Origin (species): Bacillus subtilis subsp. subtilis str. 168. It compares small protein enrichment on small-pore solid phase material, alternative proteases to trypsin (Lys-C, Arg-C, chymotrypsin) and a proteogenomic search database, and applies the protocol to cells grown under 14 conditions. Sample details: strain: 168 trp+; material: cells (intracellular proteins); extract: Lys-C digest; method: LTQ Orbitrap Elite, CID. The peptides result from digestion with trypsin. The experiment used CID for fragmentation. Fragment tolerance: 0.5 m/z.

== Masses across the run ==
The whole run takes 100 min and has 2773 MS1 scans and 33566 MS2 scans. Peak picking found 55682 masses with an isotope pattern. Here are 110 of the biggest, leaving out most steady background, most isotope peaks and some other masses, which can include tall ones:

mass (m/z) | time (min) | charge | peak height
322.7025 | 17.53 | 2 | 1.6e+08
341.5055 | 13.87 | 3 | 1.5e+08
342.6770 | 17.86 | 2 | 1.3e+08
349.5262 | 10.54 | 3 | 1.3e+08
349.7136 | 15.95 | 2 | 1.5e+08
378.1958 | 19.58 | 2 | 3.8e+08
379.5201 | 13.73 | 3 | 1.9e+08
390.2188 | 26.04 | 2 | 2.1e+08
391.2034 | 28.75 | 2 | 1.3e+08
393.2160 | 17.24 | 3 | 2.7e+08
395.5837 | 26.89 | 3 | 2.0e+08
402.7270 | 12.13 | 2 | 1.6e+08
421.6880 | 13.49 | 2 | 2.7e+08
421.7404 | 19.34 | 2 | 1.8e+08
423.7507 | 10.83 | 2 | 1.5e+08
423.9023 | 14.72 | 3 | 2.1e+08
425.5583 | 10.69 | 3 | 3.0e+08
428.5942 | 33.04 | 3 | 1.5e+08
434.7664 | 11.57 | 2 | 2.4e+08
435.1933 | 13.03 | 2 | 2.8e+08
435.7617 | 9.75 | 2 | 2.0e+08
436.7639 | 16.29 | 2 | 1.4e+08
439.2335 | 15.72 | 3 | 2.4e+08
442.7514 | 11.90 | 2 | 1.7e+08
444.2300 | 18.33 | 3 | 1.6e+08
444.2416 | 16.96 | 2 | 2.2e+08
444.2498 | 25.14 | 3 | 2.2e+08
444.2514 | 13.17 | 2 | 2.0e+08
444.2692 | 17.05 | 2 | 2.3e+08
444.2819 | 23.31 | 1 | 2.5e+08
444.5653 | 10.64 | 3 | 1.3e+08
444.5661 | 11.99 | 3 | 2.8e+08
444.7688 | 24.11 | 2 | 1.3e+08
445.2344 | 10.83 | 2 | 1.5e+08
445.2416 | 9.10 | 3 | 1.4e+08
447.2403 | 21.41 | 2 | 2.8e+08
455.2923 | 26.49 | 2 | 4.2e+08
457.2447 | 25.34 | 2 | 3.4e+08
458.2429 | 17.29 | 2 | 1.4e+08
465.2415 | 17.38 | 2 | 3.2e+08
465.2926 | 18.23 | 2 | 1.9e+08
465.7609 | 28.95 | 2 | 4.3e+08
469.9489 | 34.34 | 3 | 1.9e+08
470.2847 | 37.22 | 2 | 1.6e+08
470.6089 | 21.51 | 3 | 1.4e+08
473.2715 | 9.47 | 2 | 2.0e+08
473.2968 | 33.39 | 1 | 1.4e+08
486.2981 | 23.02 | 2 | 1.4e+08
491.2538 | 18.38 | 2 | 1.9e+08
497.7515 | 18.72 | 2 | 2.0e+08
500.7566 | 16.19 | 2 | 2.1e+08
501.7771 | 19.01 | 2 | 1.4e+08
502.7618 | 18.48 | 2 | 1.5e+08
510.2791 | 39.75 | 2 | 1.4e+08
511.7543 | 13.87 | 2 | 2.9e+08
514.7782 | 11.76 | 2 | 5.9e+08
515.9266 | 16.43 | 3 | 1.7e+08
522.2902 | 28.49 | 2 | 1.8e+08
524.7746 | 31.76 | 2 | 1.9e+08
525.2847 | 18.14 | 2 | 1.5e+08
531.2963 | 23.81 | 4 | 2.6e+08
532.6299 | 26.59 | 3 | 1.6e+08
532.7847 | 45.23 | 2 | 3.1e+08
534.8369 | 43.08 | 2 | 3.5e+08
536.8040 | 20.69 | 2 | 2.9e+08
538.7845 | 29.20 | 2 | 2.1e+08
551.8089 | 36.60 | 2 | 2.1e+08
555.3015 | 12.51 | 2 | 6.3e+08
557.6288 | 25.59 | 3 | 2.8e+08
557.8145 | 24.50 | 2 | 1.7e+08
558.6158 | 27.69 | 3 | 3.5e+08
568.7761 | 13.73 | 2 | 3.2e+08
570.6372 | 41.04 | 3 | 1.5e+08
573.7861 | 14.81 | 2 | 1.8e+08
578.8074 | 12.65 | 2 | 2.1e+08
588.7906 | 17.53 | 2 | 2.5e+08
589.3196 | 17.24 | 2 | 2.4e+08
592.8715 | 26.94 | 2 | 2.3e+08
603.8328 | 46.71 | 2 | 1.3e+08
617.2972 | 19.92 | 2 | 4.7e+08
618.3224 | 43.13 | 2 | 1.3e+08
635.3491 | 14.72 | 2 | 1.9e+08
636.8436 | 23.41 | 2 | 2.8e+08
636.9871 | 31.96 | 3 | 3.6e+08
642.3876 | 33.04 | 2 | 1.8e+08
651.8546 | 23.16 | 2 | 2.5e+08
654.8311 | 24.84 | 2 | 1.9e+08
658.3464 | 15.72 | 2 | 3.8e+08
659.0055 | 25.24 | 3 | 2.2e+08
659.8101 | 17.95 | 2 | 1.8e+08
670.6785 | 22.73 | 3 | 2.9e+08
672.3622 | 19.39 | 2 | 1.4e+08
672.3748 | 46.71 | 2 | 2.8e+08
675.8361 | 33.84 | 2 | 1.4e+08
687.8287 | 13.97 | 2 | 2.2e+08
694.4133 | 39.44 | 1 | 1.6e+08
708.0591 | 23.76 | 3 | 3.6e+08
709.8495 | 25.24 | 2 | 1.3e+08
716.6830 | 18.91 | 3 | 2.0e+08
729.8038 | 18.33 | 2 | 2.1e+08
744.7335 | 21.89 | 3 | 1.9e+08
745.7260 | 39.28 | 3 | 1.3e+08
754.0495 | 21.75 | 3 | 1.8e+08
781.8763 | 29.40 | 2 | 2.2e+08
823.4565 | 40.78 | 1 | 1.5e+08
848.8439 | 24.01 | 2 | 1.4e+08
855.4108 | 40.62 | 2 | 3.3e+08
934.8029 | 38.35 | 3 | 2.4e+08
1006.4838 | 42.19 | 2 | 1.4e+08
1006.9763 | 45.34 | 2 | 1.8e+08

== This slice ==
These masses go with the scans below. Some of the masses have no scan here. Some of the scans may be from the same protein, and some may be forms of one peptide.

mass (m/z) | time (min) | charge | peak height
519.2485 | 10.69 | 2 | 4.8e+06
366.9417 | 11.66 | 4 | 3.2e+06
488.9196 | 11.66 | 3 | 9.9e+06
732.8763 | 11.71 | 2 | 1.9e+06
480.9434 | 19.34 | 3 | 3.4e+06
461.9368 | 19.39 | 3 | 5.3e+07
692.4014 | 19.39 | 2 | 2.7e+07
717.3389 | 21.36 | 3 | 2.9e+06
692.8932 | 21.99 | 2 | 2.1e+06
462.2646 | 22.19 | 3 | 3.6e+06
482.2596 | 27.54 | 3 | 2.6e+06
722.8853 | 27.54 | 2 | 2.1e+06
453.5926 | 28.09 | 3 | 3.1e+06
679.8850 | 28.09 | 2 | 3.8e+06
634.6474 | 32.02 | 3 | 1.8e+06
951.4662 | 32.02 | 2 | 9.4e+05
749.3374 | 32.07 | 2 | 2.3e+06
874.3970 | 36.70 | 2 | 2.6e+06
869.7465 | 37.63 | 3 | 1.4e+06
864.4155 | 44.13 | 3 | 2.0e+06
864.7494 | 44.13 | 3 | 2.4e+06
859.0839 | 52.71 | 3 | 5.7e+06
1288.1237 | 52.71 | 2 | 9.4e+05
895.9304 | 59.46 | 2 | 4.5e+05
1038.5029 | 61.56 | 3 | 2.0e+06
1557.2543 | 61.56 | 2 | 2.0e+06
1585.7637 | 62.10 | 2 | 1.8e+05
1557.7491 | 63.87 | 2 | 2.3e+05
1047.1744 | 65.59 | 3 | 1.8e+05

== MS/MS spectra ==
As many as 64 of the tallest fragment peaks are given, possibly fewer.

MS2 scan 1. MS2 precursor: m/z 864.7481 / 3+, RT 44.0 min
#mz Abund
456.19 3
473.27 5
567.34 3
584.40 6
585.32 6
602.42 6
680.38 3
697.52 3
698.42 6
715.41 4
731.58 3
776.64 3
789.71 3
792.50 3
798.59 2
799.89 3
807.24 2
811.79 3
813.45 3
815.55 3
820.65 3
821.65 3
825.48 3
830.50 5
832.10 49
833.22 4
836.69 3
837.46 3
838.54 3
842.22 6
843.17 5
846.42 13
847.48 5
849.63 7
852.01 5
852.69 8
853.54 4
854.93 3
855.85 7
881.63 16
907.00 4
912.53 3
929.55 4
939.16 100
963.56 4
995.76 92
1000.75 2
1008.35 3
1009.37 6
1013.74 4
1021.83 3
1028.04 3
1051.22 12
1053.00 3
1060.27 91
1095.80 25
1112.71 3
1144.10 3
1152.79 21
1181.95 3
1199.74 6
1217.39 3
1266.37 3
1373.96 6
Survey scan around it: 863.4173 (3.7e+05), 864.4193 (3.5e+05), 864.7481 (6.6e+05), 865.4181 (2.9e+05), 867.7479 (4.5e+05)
Assignments: 473.27 = b5; 602.42 = b6; 698.42 = b7-17; 715.41 = b7; 813.45 = b8-17; 830.50 = b8; 832.10 = y14^2; 881.63 = y15^2; 912.53 = b9-17; 929.55 = b9; 939.16 = y16^2; 995.76 = y17^2; 1051.22 = y18-18^2; 1060.27 = y18^2; 1095.80 = y19^2; 1152.79 = y20^2; 1217.39 = y21^2
Best candidate: ASENAEIDVPQAMVDTELDRM[Oxidation]LK with an M+1 precursor - possible; alternatively ASENAEIDVPQAM[Oxidation]VDTELDRMLK with an M+1 precursor - possible
Same sequence; the site is what is uncertain.

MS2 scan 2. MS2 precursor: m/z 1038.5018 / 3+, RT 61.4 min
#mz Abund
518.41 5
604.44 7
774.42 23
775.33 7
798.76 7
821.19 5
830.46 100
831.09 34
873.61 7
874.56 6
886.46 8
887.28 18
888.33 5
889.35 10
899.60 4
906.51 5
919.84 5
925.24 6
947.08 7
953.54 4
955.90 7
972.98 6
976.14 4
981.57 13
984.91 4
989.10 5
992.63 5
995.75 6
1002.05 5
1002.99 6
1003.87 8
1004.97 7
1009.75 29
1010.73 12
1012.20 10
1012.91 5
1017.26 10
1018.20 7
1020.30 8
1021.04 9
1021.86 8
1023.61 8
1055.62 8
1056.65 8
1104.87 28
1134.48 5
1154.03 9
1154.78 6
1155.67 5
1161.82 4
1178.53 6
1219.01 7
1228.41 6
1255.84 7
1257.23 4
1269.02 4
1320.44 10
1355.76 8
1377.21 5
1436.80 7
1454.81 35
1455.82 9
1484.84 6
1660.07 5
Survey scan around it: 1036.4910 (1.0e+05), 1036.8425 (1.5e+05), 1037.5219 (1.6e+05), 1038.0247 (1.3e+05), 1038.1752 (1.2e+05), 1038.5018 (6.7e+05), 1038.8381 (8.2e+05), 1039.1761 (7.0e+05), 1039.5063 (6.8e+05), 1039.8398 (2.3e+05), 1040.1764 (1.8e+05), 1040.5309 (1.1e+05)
Assignments: 604.44 = y6; 774.42 = y8; 775.33 = y8 isotope; 830.46 = y16^2; 873.61 = y9; 887.28 = y17^2; 889.35 = b8-17; 906.51 = b8; 1104.87 = y22^2; 1154.03 = y23^2; 1255.84 = b24^2; 1320.44 = b25^2; 1355.76 = b26^2; 1454.81 = b14; 1455.82 = b14 isotope
Best candidate: AENYSLEVGSGSFIPGFEDQLVGLEAGAEK - probable

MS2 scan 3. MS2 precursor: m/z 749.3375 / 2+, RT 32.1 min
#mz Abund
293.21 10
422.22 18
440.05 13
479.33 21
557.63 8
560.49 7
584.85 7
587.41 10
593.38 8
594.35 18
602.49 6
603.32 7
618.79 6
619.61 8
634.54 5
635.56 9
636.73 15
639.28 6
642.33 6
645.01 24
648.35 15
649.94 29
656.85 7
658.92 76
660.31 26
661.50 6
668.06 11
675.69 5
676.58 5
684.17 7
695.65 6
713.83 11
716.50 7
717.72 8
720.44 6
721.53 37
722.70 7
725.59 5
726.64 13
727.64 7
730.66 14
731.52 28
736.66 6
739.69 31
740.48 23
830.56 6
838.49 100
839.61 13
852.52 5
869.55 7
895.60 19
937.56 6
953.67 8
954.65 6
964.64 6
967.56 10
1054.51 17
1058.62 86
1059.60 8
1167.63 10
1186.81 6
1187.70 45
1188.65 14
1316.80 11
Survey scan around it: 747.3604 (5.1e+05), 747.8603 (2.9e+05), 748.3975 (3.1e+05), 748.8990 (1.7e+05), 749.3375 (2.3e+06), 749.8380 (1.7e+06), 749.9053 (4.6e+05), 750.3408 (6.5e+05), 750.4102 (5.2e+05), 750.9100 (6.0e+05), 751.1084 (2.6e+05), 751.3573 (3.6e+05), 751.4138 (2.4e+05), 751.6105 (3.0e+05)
Assignments: 293.21 = y2-18; 422.22 = y3-18; 440.05 = y3; 594.35 = b11^2; 603.32 = y4; 642.33 = y5-18; 648.35 = y11^2; 658.92 = b12^2; 660.31 = y5; 661.50 = y5 isotope; 713.83 = y12^2; 725.59 = b7; 830.56 = y7; 838.49 = b8; 839.61 = b8 isotope; 895.60 = b9; 967.56 = y8; 1054.51 = y9; 1058.62 = b10; 1059.60 = b10 isotope; 1167.63 = y10; 1187.70 = b11; 1188.65 = b11 isotope; 1316.80 = b12
Best candidate: AMQLSHGIGYEEY - confident

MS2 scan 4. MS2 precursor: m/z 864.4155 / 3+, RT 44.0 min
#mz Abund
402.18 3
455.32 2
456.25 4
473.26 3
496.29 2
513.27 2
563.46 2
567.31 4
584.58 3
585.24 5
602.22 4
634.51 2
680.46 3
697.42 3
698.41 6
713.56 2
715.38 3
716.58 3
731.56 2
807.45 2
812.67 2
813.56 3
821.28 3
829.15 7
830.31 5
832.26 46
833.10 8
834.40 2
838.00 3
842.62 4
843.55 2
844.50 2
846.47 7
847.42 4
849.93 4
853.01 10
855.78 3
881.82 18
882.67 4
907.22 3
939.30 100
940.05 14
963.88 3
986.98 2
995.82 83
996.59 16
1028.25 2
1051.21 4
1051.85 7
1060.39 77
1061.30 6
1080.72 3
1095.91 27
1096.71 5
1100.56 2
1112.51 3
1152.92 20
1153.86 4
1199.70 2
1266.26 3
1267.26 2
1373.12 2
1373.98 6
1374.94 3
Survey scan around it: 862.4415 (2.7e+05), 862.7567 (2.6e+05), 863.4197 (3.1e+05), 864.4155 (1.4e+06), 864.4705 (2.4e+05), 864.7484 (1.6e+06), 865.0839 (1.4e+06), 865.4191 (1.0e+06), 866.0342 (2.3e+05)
Assignments: 402.18 = b4; 473.26 = b5; 585.24 = b6-17; 602.22 = b6; 715.38 = b7; 832.26 = y14^2; 881.82 = y15^2; 939.30 = y16^2; 995.82 = y17^2; 1060.39 = y18^2; 1095.91 = y19^2; 1152.92 = y20^2
Best candidate: ASENAEIDVPQAM[Oxidation]VDTELDRMLK - possible; alternatively ASENAEIDVPQAMVDTELDRM[Oxidation]LK - unlikely
Same sequence; the site is what is uncertain.

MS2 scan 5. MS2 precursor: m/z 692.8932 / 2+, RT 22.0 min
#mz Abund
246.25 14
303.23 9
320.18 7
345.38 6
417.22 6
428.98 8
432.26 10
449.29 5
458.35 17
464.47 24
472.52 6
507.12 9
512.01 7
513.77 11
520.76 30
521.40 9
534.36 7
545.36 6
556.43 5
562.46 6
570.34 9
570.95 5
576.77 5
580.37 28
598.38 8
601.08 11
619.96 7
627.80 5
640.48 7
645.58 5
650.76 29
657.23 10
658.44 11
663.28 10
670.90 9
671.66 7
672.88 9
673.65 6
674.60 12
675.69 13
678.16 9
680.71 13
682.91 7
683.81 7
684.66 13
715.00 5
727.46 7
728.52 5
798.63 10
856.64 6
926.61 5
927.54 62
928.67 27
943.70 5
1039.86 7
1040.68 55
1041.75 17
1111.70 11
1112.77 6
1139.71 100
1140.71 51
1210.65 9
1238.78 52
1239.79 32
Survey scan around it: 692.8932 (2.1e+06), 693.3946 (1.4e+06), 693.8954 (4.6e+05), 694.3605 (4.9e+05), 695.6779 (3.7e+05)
Assignments: 246.25 = y2; 345.38 = y3; 458.35 = y4; 464.47 = b8^2; 472.52 = y8^2; 580.37 = b5-18; 598.38 = b5; 601.08 = y10^2; 619.96 = b11^2; 640.48 = y6-18; 658.44 = y6; 727.46 = b6; 798.63 = b7; 926.61 = y8-17; 927.54 = b8; 928.67 = b8 isotope; 943.70 = y8; 1040.68 = b9; 1041.75 = b9 isotope; 1111.70 = a10; 1139.71 = b10; 1140.71 = b10 isotope; 1238.78 = b11; 1239.79 = b11 isotope
Best candidate: ALQERQ[Deamidated]AELVVK - confident

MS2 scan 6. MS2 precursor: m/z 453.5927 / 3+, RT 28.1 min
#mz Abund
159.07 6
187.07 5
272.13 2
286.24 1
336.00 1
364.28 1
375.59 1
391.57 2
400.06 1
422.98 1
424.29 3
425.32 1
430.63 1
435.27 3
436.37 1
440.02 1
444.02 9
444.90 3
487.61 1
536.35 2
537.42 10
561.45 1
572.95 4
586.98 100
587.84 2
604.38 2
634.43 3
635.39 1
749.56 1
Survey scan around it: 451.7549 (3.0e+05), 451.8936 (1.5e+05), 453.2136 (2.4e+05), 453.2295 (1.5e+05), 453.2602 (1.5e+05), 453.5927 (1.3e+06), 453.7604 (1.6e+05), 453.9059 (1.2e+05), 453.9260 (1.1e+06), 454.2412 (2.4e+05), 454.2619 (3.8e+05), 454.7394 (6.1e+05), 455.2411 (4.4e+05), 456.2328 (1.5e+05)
Assignments: 159.07 = a2; 187.07 = b2; 537.42 = y10^2; 586.98 = y11^2; 604.38 = y6
Best candidate: SVVVRTLDIGGDK - probable

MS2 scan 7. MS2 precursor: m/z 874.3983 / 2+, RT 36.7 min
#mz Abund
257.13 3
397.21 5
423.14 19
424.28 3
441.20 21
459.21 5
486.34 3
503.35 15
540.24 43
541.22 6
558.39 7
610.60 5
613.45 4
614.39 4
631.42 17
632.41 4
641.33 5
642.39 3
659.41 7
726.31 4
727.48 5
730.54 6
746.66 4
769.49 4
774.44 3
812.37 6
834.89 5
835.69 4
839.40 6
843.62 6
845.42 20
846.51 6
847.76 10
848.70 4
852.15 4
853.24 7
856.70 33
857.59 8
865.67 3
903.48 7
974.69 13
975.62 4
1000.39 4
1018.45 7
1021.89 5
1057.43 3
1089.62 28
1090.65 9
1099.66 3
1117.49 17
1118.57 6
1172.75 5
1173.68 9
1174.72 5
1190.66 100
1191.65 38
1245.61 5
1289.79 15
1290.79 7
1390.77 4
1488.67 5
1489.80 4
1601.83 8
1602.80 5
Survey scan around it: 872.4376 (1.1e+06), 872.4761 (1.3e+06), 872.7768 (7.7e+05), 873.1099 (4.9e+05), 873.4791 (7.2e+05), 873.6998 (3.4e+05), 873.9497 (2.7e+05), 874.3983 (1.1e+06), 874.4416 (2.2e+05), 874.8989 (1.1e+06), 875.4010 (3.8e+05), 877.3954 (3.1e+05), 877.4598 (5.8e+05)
Assignments: 257.13 = b2; 423.14 = y7^2; 441.20 = b4-18; 459.21 = b4; 486.34 = y4-17; 503.35 = y4; 540.24 = b5-18; 541.22 = b5-18 isotope; 558.39 = b5; 613.45 = y5-18; 631.42 = y5; 632.41 = y5 isotope; 641.33 = b6-18; 659.41 = b6; 730.54 = y6; 746.66 = y13^2; 774.44 = b7; 845.42 = y7; 846.51 = y7 isotope; 865.67 = precursor-18^2; 903.48 = b8; 974.69 = y8; 975.62 = y8 isotope; 1000.39 = b9-18; 1018.45 = b9; 1089.62 = y9; 1090.65 = y9 isotope; 1099.66 = b10-18; 1117.49 = b10; 1118.57 = b10 isotope; 1172.75 = y10-18; 1173.68 = y10-17; 1174.72 = y10-17 isotope; 1190.66 = y10; 1191.65 = y10 isotope; 1245.61 = b11; 1289.79 = y11; 1290.79 = y11 isotope; 1390.77 = y12; 1488.67 = b13; 1489.80 = b13 isotope; 1601.83 = b14; 1602.80 = b14 isotope
Best candidate: [Delta:H(2)C(2)]-DDTTVTDEDVQNELK - probable

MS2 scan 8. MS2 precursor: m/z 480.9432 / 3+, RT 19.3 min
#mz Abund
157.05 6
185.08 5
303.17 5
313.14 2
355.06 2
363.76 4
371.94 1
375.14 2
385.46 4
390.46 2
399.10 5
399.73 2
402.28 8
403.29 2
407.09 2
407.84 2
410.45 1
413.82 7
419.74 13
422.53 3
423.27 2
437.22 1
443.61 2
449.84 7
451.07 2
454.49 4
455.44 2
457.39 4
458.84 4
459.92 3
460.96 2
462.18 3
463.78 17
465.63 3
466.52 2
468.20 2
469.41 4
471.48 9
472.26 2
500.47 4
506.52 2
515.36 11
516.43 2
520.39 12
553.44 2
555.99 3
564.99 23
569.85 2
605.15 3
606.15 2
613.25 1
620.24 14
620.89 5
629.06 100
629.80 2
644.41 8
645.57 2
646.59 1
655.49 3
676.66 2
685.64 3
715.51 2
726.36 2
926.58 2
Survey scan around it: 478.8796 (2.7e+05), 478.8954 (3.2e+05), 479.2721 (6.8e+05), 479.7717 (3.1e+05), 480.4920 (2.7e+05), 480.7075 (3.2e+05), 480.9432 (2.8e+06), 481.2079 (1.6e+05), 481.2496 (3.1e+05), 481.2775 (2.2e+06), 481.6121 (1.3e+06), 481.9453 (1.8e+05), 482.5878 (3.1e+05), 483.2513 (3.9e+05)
Assignments: no assignments
Best candidate: none found

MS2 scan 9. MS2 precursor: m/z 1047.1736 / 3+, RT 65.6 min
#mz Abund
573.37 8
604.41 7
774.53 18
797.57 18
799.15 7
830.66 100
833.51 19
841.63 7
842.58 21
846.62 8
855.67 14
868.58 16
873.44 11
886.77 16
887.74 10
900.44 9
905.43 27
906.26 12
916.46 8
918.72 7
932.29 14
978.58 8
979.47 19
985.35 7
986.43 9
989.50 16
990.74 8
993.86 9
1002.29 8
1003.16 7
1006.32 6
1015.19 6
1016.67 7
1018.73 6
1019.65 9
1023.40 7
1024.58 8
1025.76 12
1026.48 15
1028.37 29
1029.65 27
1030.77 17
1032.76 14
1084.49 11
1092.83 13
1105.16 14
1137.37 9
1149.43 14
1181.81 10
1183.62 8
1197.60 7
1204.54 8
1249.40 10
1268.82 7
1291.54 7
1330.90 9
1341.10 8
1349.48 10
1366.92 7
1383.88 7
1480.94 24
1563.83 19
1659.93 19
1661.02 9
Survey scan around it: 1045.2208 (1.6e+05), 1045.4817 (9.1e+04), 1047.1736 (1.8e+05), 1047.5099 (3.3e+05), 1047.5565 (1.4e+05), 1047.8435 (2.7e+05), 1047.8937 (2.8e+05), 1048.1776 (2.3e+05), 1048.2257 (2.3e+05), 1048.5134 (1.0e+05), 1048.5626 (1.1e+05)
Assignments: 573.37 = b5-18; 604.41 = y6; 774.53 = y8; 830.66 = y16^2; 833.51 = b7; 873.44 = y9; 989.50 = b9; 1032.76 = y20^2; 1183.62 = b22^2; 1268.82 = b24^2; 1480.94 = b14; 1659.93 = y16; 1661.02 = y16 isotope
Best candidate: [Delta:H(2)C(2)]-AENYSLEVGSGSFIPGFEDQLVGLEAGAEK - unlikely

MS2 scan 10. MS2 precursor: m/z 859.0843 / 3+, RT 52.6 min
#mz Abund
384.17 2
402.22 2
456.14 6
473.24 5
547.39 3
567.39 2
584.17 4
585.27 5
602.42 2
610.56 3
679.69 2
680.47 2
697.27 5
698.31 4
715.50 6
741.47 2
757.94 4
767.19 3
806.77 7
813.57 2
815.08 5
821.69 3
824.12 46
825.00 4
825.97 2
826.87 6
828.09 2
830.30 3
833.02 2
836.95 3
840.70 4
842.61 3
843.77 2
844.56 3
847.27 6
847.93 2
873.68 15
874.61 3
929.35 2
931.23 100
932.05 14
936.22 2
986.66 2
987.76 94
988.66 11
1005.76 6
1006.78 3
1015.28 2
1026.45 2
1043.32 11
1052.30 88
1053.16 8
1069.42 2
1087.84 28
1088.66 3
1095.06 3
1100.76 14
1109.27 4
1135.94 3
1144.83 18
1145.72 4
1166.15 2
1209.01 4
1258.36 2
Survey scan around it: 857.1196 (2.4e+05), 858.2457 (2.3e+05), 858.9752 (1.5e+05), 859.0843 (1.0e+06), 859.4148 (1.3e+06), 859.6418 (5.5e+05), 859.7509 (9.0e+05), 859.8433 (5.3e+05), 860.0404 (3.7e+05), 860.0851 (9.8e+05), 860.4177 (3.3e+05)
Assignments: 402.22 = b4; 473.24 = b5; 547.39 = y4; 602.42 = b6; 715.50 = b7; 824.12 = y14^2; 873.68 = y15^2; 931.23 = y16^2; 987.76 = y17^2; 1005.76 = y8; 1006.78 = y8 isotope; 1043.32 = y18-18^2; 1052.30 = y18^2; 1087.84 = y19^2; 1144.83 = y20^2
Best candidate: ASENAEIDVPQAMVDTELDRMLK - confident

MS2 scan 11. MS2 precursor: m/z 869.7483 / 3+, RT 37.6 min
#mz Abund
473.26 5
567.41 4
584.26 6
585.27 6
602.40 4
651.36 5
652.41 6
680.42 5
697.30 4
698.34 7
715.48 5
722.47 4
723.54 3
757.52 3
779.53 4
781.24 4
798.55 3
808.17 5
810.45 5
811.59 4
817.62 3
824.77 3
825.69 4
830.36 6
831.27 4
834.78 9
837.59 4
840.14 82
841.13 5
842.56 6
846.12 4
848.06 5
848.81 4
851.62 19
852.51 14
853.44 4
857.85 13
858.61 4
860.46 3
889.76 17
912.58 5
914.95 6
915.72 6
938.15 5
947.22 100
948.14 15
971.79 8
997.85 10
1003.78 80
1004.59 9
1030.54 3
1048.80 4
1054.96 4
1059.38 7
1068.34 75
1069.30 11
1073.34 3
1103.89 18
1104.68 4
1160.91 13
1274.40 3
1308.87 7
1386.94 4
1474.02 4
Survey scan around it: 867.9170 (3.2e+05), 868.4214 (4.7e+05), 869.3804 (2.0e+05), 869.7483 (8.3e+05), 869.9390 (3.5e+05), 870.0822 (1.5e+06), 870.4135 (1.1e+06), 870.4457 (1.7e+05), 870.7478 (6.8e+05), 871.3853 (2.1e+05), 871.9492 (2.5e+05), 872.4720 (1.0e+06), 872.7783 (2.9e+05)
Against scan 10, the neutral mass is about 31.99 Da heavier. The peaks in common include that scan's b5, b6 and b7. Shifted by that mass, divided by the ion's charge: scan 10's y14^2 to 840.14, y15^2 to 889.76, y16^2 to 947.22, y17^2 to 1003.78, y18^2 to 1068.34.
Assignments: 473.26 = b5; 584.26 = b6-18; 585.27 = b6-17; 602.40 = b6; 697.30 = b7-18; 698.34 = b7-17; 715.48 = b7; 830.36 = b8; 831.27 = b8 isotope; 840.14 = y14^2; 889.76 = y15^2; 947.22 = y16^2; 1003.78 = y17^2; 1068.34 = y18^2; 1103.89 = y19^2; 1160.91 = y20^2
Best candidate: ASENAEIDVPQAM[Oxidation]VDTELDRM[Oxidation]LK - probable

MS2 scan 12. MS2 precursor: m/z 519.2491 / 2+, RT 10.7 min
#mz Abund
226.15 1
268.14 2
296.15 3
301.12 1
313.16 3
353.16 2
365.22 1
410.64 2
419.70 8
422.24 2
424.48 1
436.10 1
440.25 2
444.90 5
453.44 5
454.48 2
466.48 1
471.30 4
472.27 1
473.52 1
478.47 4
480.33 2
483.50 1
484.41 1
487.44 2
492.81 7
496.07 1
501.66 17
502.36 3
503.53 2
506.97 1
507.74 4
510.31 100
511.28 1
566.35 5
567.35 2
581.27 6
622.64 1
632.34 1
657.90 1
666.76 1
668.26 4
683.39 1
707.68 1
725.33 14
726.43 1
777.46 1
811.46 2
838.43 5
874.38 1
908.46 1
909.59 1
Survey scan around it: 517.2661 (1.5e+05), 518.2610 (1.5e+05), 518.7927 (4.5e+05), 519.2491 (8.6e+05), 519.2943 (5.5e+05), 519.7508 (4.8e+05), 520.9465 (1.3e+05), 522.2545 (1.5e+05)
Assignments: 296.15 = b3-17; 313.16 = b3; 419.70 = y8^2; 480.33 = y4; 510.31 = precursor-18^2; 581.27 = y5; 668.26 = y6; 725.33 = y7; 838.43 = y8
Best candidate: QAIGSTDAM[Oxidation]K - confident

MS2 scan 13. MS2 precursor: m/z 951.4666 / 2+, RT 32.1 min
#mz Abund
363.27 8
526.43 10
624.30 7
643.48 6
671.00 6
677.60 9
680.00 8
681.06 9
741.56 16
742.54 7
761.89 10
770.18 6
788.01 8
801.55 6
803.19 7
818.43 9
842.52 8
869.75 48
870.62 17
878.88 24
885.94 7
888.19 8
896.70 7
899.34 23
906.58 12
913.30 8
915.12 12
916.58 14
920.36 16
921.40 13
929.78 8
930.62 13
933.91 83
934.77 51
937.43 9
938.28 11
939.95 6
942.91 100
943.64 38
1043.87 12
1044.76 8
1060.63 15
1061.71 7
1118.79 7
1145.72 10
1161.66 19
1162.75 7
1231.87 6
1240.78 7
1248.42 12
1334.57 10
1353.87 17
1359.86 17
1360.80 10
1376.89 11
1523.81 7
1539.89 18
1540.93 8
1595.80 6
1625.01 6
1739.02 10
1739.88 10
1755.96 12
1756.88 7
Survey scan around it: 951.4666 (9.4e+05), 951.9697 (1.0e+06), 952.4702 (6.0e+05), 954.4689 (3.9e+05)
Assignments: 363.27 = y3; 526.43 = y4; 677.60 = y11^2; 741.56 = y6; 742.54 = y6 isotope; 801.55 = b6-17; 818.43 = b6; 842.52 = y7; 869.75 = b14-18^2; 930.62 = b7-17; 942.91 = precursor-18^2; 1060.63 = b8; 1061.71 = b8 isotope; 1161.66 = b9; 1162.75 = b9 isotope; 1231.87 = b10-17; 1240.78 = y10; 1353.87 = y11; 1359.86 = b11-17; 1360.80 = b11-17 isotope; 1376.89 = b11; 1539.89 = b12; 1540.93 = b12 isotope; 1755.96 = b14
Best candidate: QYQELRELTSQYTDK - confident

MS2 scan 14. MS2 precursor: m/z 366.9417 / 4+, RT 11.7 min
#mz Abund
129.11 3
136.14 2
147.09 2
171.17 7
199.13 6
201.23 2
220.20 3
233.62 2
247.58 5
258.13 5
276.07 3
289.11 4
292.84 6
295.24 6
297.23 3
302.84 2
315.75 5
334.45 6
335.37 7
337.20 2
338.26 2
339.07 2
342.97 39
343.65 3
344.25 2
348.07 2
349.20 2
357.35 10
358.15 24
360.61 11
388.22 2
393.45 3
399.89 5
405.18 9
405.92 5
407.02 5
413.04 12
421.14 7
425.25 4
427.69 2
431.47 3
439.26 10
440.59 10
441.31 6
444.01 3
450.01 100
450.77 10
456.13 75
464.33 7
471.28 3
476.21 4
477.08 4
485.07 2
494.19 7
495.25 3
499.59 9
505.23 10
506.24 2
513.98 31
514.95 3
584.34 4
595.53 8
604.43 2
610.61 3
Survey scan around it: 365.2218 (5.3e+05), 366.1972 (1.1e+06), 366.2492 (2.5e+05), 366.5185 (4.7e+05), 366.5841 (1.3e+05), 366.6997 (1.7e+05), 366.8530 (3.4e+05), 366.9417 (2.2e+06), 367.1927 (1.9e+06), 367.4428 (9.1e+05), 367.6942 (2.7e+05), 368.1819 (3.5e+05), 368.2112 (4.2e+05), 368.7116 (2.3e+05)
Assignments: 136.14 = Imm-Y; 147.09 = y1; 276.07 = y2; 342.97 = b8^3; 357.35 = a3; 413.04 = y9^3; 439.26 = y3; 440.59 = b10^3; 456.13 = b7^2 or y10^3; 505.23 = b8-17^2 or b8-18^2; 513.98 = b8^2
Best candidate: VERQRELDYEK - confident

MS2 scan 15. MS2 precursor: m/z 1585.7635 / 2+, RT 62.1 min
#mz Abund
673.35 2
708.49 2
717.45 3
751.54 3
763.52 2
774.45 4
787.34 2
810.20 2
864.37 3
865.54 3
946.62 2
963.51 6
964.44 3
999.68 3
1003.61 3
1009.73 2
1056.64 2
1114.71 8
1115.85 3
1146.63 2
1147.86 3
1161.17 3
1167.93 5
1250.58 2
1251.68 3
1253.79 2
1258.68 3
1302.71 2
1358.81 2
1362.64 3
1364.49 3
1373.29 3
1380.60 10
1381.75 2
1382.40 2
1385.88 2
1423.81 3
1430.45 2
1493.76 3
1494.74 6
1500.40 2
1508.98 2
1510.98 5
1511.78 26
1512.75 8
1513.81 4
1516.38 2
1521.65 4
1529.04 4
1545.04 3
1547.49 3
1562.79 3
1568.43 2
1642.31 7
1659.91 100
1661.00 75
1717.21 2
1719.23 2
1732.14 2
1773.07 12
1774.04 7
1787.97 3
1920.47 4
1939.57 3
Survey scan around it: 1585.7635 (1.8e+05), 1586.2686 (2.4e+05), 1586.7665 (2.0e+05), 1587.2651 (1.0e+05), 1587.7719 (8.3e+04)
Assignments: 774.45 = y8; 864.37 = b7; 963.51 = b8; 964.44 = b8 isotope; 1003.61 = b9-17; 1114.71 = y11; 1115.85 = y11 isotope; 1146.63 = b11-18; 1251.68 = b12; 1358.81 = y13; 1380.60 = b13-18; 1493.76 = b14-18; 1494.74 = b14-17; 1511.78 = b14; 1512.75 = b14 isotope; 1562.79 = y15; 1659.91 = y16; 1661.00 = y16 isotope; 1773.07 = y17; 1774.04 = y17 isotope
Best candidate: [Carbamidomethyl]-AENYSLEVGSGSFIPGFEDQLVGLEAGAEK - unlikely; alternatively AE[Carbamidomethyl]NYSLEVGSGSFIPGFEDQLVGLEAGAEK - unlikely; alternatively AENYSLE[Carbamidomethyl]VGSGSFIPGFEDQLVGLEAGAEK - unlikely
Same sequence; the site is what is uncertain.

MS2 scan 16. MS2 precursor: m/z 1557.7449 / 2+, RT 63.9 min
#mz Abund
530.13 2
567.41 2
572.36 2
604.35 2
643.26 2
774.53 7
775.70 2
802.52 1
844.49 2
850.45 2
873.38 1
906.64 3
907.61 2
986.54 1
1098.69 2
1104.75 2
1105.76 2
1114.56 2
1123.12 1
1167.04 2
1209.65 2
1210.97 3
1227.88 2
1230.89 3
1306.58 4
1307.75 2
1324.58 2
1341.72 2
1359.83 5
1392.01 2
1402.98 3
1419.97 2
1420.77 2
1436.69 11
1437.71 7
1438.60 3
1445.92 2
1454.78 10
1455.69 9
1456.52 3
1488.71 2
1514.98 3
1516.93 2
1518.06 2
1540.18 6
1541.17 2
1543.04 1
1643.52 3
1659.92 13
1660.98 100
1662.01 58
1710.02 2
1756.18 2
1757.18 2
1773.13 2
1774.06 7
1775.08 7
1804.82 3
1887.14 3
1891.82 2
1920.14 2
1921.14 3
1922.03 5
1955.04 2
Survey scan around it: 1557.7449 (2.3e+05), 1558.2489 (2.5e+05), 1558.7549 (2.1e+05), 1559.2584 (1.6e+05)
Relative to scan 2, the neutral mass is about 0.99 Da heavier. The peaks in common include scan 2's b8, b14, y6 and y8.
Assignments: 604.35 = y6; 774.53 = y8; 775.70 = y8 isotope; 906.64 = b8; 907.61 = b8 isotope; 1230.89 = y12; 1341.72 = b13; 1359.83 = y13; 1436.69 = b14-18; 1454.78 = b14; 1455.69 = b14 isotope; 1660.98 = y16; 1662.01 = y16 isotope; 1774.06 = y17; 1775.08 = y17 isotope; 1921.14 = y18; 1922.03 = y18 isotope
Best candidate: AENYSLEVGSGSFIPGFEDQ[Deamidated]LVGLEAGAEK - likely

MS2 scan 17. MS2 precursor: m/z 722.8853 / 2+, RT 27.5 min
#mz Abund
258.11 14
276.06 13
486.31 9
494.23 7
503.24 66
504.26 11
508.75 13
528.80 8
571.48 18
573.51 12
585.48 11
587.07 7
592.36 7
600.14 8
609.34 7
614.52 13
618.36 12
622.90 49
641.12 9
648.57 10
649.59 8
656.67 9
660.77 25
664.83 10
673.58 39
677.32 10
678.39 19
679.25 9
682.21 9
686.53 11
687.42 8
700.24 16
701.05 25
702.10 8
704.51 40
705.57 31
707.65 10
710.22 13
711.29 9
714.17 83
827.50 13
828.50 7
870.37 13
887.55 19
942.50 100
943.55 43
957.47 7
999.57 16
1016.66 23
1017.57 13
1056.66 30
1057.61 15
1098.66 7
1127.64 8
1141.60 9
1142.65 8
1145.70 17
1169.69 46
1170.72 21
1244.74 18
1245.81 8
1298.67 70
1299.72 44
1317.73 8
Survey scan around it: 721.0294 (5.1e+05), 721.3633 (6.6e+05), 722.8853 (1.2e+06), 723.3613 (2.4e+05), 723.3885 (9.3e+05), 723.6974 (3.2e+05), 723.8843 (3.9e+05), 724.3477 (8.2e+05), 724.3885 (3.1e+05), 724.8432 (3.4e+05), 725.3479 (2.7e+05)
Assignments: 258.11 = y2-18; 276.06 = y2; 486.31 = y4-17; 503.24 = y4; 504.26 = y4 isotope; 508.75 = y8^2; 573.51 = y9^2; 585.48 = b10^2; 618.36 = y5; 622.90 = y10^2; 673.58 = y11^2; 714.17 = precursor-18^2; 827.50 = b7; 828.50 = b7 isotope; 887.55 = y7; 942.50 = b8; 943.55 = b8 isotope; 999.57 = y8-17; 1016.66 = y8; 1017.57 = y8 isotope; 1056.66 = b9; 1057.61 = b9 isotope; 1127.64 = y9-18; 1145.70 = y9; 1169.69 = b10; 1170.72 = b10 isotope; 1244.74 = y10; 1245.81 = y10 isotope; 1298.67 = b11; 1299.72 = b11 isotope
Best candidate: VTVEERLDNLEK - confident

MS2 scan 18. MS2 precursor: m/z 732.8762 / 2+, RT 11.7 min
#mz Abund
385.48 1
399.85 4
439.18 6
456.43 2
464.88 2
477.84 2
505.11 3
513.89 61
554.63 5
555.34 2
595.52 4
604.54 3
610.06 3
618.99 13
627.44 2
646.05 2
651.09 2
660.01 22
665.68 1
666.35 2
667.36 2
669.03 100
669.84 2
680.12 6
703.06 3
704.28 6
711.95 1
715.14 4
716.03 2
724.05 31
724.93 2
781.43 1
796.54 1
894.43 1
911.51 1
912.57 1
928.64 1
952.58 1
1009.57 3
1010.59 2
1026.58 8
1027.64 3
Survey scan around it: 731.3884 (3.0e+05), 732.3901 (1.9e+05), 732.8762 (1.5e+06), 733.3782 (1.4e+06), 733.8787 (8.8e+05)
Assignments: 439.18 = y3; 513.89 = b8^2; 618.99 = y9^2; 660.01 = b10^2; 667.36 = y5; 724.05 = precursor-18^2; 1009.57 = b8-17; 1010.59 = b8-17 isotope; 1026.58 = b8; 1027.64 = b8 isotope
Best candidate: VERQRELDYEK - confident

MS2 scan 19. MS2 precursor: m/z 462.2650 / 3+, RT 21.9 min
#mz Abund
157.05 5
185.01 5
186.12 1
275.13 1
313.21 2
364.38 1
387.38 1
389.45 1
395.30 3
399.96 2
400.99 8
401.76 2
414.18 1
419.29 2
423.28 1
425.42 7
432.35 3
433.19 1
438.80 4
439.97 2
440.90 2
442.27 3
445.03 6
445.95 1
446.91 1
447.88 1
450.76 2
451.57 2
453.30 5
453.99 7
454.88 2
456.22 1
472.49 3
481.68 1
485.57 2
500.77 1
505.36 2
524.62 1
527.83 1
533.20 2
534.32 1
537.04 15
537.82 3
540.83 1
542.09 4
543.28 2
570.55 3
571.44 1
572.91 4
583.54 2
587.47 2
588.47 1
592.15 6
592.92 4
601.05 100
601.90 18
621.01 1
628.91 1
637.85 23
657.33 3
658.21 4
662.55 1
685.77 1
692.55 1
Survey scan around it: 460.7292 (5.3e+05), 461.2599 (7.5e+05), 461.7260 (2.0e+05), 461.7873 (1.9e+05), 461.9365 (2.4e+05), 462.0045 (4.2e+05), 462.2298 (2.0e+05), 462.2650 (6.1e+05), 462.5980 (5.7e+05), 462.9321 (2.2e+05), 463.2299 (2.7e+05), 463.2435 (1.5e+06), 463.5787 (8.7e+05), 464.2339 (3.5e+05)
Same neutral mass as scan 5, at another charge and at about the same time. Recurring here: that scan's y6, y8^2 and y10^2.
Assignments: 185.01 = b2; 442.27 = b4; 472.49 = y8^2; 537.04 = y9^2; 587.47 = y5; 588.47 = y5 isotope; 601.05 = y10^2; 657.33 = y11^2; 658.21 = y6
Best candidate: ALQERQ[Deamidated]AELVVK - probable

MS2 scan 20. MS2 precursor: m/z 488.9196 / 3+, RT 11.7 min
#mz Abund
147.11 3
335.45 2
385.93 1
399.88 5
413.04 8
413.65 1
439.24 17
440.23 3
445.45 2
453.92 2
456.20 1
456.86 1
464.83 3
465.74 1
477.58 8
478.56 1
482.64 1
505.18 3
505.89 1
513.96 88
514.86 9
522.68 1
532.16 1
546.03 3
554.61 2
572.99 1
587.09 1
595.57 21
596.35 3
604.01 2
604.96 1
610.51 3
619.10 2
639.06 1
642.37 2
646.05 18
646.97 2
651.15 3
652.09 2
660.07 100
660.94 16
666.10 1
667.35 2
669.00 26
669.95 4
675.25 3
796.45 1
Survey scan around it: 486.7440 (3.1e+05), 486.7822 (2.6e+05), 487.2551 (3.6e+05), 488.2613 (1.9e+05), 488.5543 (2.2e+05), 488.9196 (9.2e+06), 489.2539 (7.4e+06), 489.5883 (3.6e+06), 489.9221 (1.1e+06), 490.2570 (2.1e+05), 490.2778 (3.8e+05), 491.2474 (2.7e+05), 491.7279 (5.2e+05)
Same neutral mass as scan 14, in a different charge state and at about the same time. Shared peaks include that scan's b8^2, y1, y3 and y9^3.
Assignments: 147.11 = y1; 399.88 = b6^2; 413.04 = y9^3; 439.24 = y3; 440.23 = y3 isotope; 513.96 = b8^2; 595.57 = b9^2; 660.07 = b10^2
Best candidate: VERQRELDYEK - confident

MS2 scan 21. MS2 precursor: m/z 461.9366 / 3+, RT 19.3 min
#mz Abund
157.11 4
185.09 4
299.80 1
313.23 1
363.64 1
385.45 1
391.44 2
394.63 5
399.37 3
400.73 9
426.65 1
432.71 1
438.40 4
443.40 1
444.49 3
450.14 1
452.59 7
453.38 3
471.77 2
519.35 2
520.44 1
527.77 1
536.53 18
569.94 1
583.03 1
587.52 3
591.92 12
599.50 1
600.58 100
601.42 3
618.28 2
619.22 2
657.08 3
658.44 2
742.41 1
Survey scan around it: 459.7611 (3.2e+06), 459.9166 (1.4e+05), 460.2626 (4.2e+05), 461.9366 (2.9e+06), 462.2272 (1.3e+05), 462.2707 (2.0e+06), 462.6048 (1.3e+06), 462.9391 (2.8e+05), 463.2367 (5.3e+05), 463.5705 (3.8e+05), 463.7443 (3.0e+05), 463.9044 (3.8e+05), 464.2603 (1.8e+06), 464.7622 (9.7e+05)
Relative to scan 19, this peptide measures about 0.99 Da lighter. Recurring here: scan 19's b2, y5, y10^2 and y11^2.
Assignments: 185.09 = b2; 399.37 = b7^2; 400.73 = y10^3; 438.40 = y11^3; 471.77 = y8^2; 536.53 = y9^2; 587.52 = y5; 600.58 = y10^2; 657.08 = y11^2
Best candidate: ALQERQAELVVK - confident

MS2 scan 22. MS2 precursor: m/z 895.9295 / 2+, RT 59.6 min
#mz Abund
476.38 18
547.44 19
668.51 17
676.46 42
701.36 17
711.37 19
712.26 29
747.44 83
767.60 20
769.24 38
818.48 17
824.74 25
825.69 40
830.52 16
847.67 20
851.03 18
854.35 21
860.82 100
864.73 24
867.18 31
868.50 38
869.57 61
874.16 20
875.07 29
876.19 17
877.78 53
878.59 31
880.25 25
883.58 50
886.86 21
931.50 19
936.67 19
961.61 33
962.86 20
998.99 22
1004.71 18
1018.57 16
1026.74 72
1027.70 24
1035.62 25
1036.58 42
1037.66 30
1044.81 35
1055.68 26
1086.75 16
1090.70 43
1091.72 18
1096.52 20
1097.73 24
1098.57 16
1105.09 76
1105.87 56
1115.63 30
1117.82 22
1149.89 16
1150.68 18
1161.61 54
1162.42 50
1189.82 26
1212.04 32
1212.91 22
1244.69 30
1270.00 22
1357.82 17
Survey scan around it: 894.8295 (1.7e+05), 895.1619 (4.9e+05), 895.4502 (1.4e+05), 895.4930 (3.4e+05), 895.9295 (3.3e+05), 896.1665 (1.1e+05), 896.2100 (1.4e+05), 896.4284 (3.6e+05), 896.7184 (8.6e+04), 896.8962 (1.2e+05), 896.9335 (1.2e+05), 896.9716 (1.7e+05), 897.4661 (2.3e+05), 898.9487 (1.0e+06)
Assignments: 547.44 = y4; 676.46 = y5; 701.36 = b6; 747.44 = y6; 830.52 = b7; 931.50 = b8; 961.61 = y8; 1090.70 = y9; 1091.72 = y9 isotope; 1115.63 = b10; 1189.82 = y10; 1244.69 = b11; 1357.82 = b12
Best candidate: DIDEEVETLAELTE[Carbamidomethyl]K - likely

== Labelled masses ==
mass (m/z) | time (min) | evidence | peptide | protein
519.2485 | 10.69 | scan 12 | QAIGSTDAM[Oxidation]K | tig
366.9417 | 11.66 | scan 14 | VERQRELDYEK | yuzK
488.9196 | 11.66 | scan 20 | VERQRELDYEK | yuzK
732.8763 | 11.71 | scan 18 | VERQRELDYEK | yuzK
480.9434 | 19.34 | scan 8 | not assigned | -
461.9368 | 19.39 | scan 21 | ALQERQAELVVK | tig
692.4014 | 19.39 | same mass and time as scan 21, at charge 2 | ALQERQAELVVK | tig
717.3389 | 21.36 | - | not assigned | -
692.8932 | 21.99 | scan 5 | ALQERQ[Deamidated]AELVVK | tig
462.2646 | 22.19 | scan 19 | ALQERQ[Deamidated]AELVVK | tig
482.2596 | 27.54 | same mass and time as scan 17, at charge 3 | VTVEERLDNLEK | yqxJ
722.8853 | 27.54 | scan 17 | VTVEERLDNLEK | yqxJ
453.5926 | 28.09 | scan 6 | SVVVRTLDIGGDK | ptsI
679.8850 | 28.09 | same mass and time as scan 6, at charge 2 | SVVVRTLDIGGDK | ptsI
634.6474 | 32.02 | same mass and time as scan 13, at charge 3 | QYQELRELTSQYTDK | yqxJ
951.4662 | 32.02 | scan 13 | QYQELRELTSQYTDK | yqxJ
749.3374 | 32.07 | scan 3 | AMQLSHGIGYEEY | yuzK
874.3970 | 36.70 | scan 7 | [Delta:H(2)C(2)]-DDTTVTDEDVQNELK | tig
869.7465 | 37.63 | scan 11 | ASENAEIDVPQAM[Oxidation]VDTELDRM[Oxidation]LK | tig
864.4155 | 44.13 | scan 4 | ASENAEIDVPQAM[Oxidation]VDTELDRMLK (site uncertain) | tig
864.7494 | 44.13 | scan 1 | ASENAEIDVPQAMVDTELDRM[Oxidation]LK with an M+1 precursor (site uncertain) | tig
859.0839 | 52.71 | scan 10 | ASENAEIDVPQAMVDTELDRMLK | tig
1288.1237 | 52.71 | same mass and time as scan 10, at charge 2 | ASENAEIDVPQAMVDTELDRMLK | tig
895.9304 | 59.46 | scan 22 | DIDEEVETLAELTE[Carbamidomethyl]K (uncertain) | tig, if the peptide is right
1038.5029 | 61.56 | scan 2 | AENYSLEVGSGSFIPGFEDQLVGLEAGAEK | tig
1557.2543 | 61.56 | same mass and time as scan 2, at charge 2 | AENYSLEVGSGSFIPGFEDQLVGLEAGAEK | tig
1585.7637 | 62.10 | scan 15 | [Carbamidomethyl]-AENYSLEVGSGSFIPGFEDQLVGLEAGAEK (only a guess) | tig, if the peptide is right
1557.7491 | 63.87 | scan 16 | AENYSLEVGSGSFIPGFEDQ[Deamidated]LVGLEAGAEK (uncertain) | tig, if the peptide is right
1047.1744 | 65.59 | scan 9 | [Delta:H(2)C(2)]-AENYSLEVGSGSFIPGFEDQLVGLEAGAEK (only a guess) | tig, if the peptide is right

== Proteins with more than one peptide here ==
- Scans 1, 2, 4, 5, 7, 10, 11, 12, 19 and 21: 5 peptides of Trigger factor (tig, P80698). These scans cover residues 129-155, 184-213, 296-318 and 399-408 of its 424 residues. Scans 9, 15, 16 and 22 may belong here too.
- Scans 3, 14, 18 and 20: 2 peptides of Uncharacterized protein YuzK (yuzK, C0H3Q9). These scans cover residues 4-16 and 26-36 of its 45 residues.
- Scans 13 and 17: 2 peptides of Uncharacterized protein YqxJ (yqxJ, P24809). These scans cover residues 2-13 and 50-64 of its 120 residues.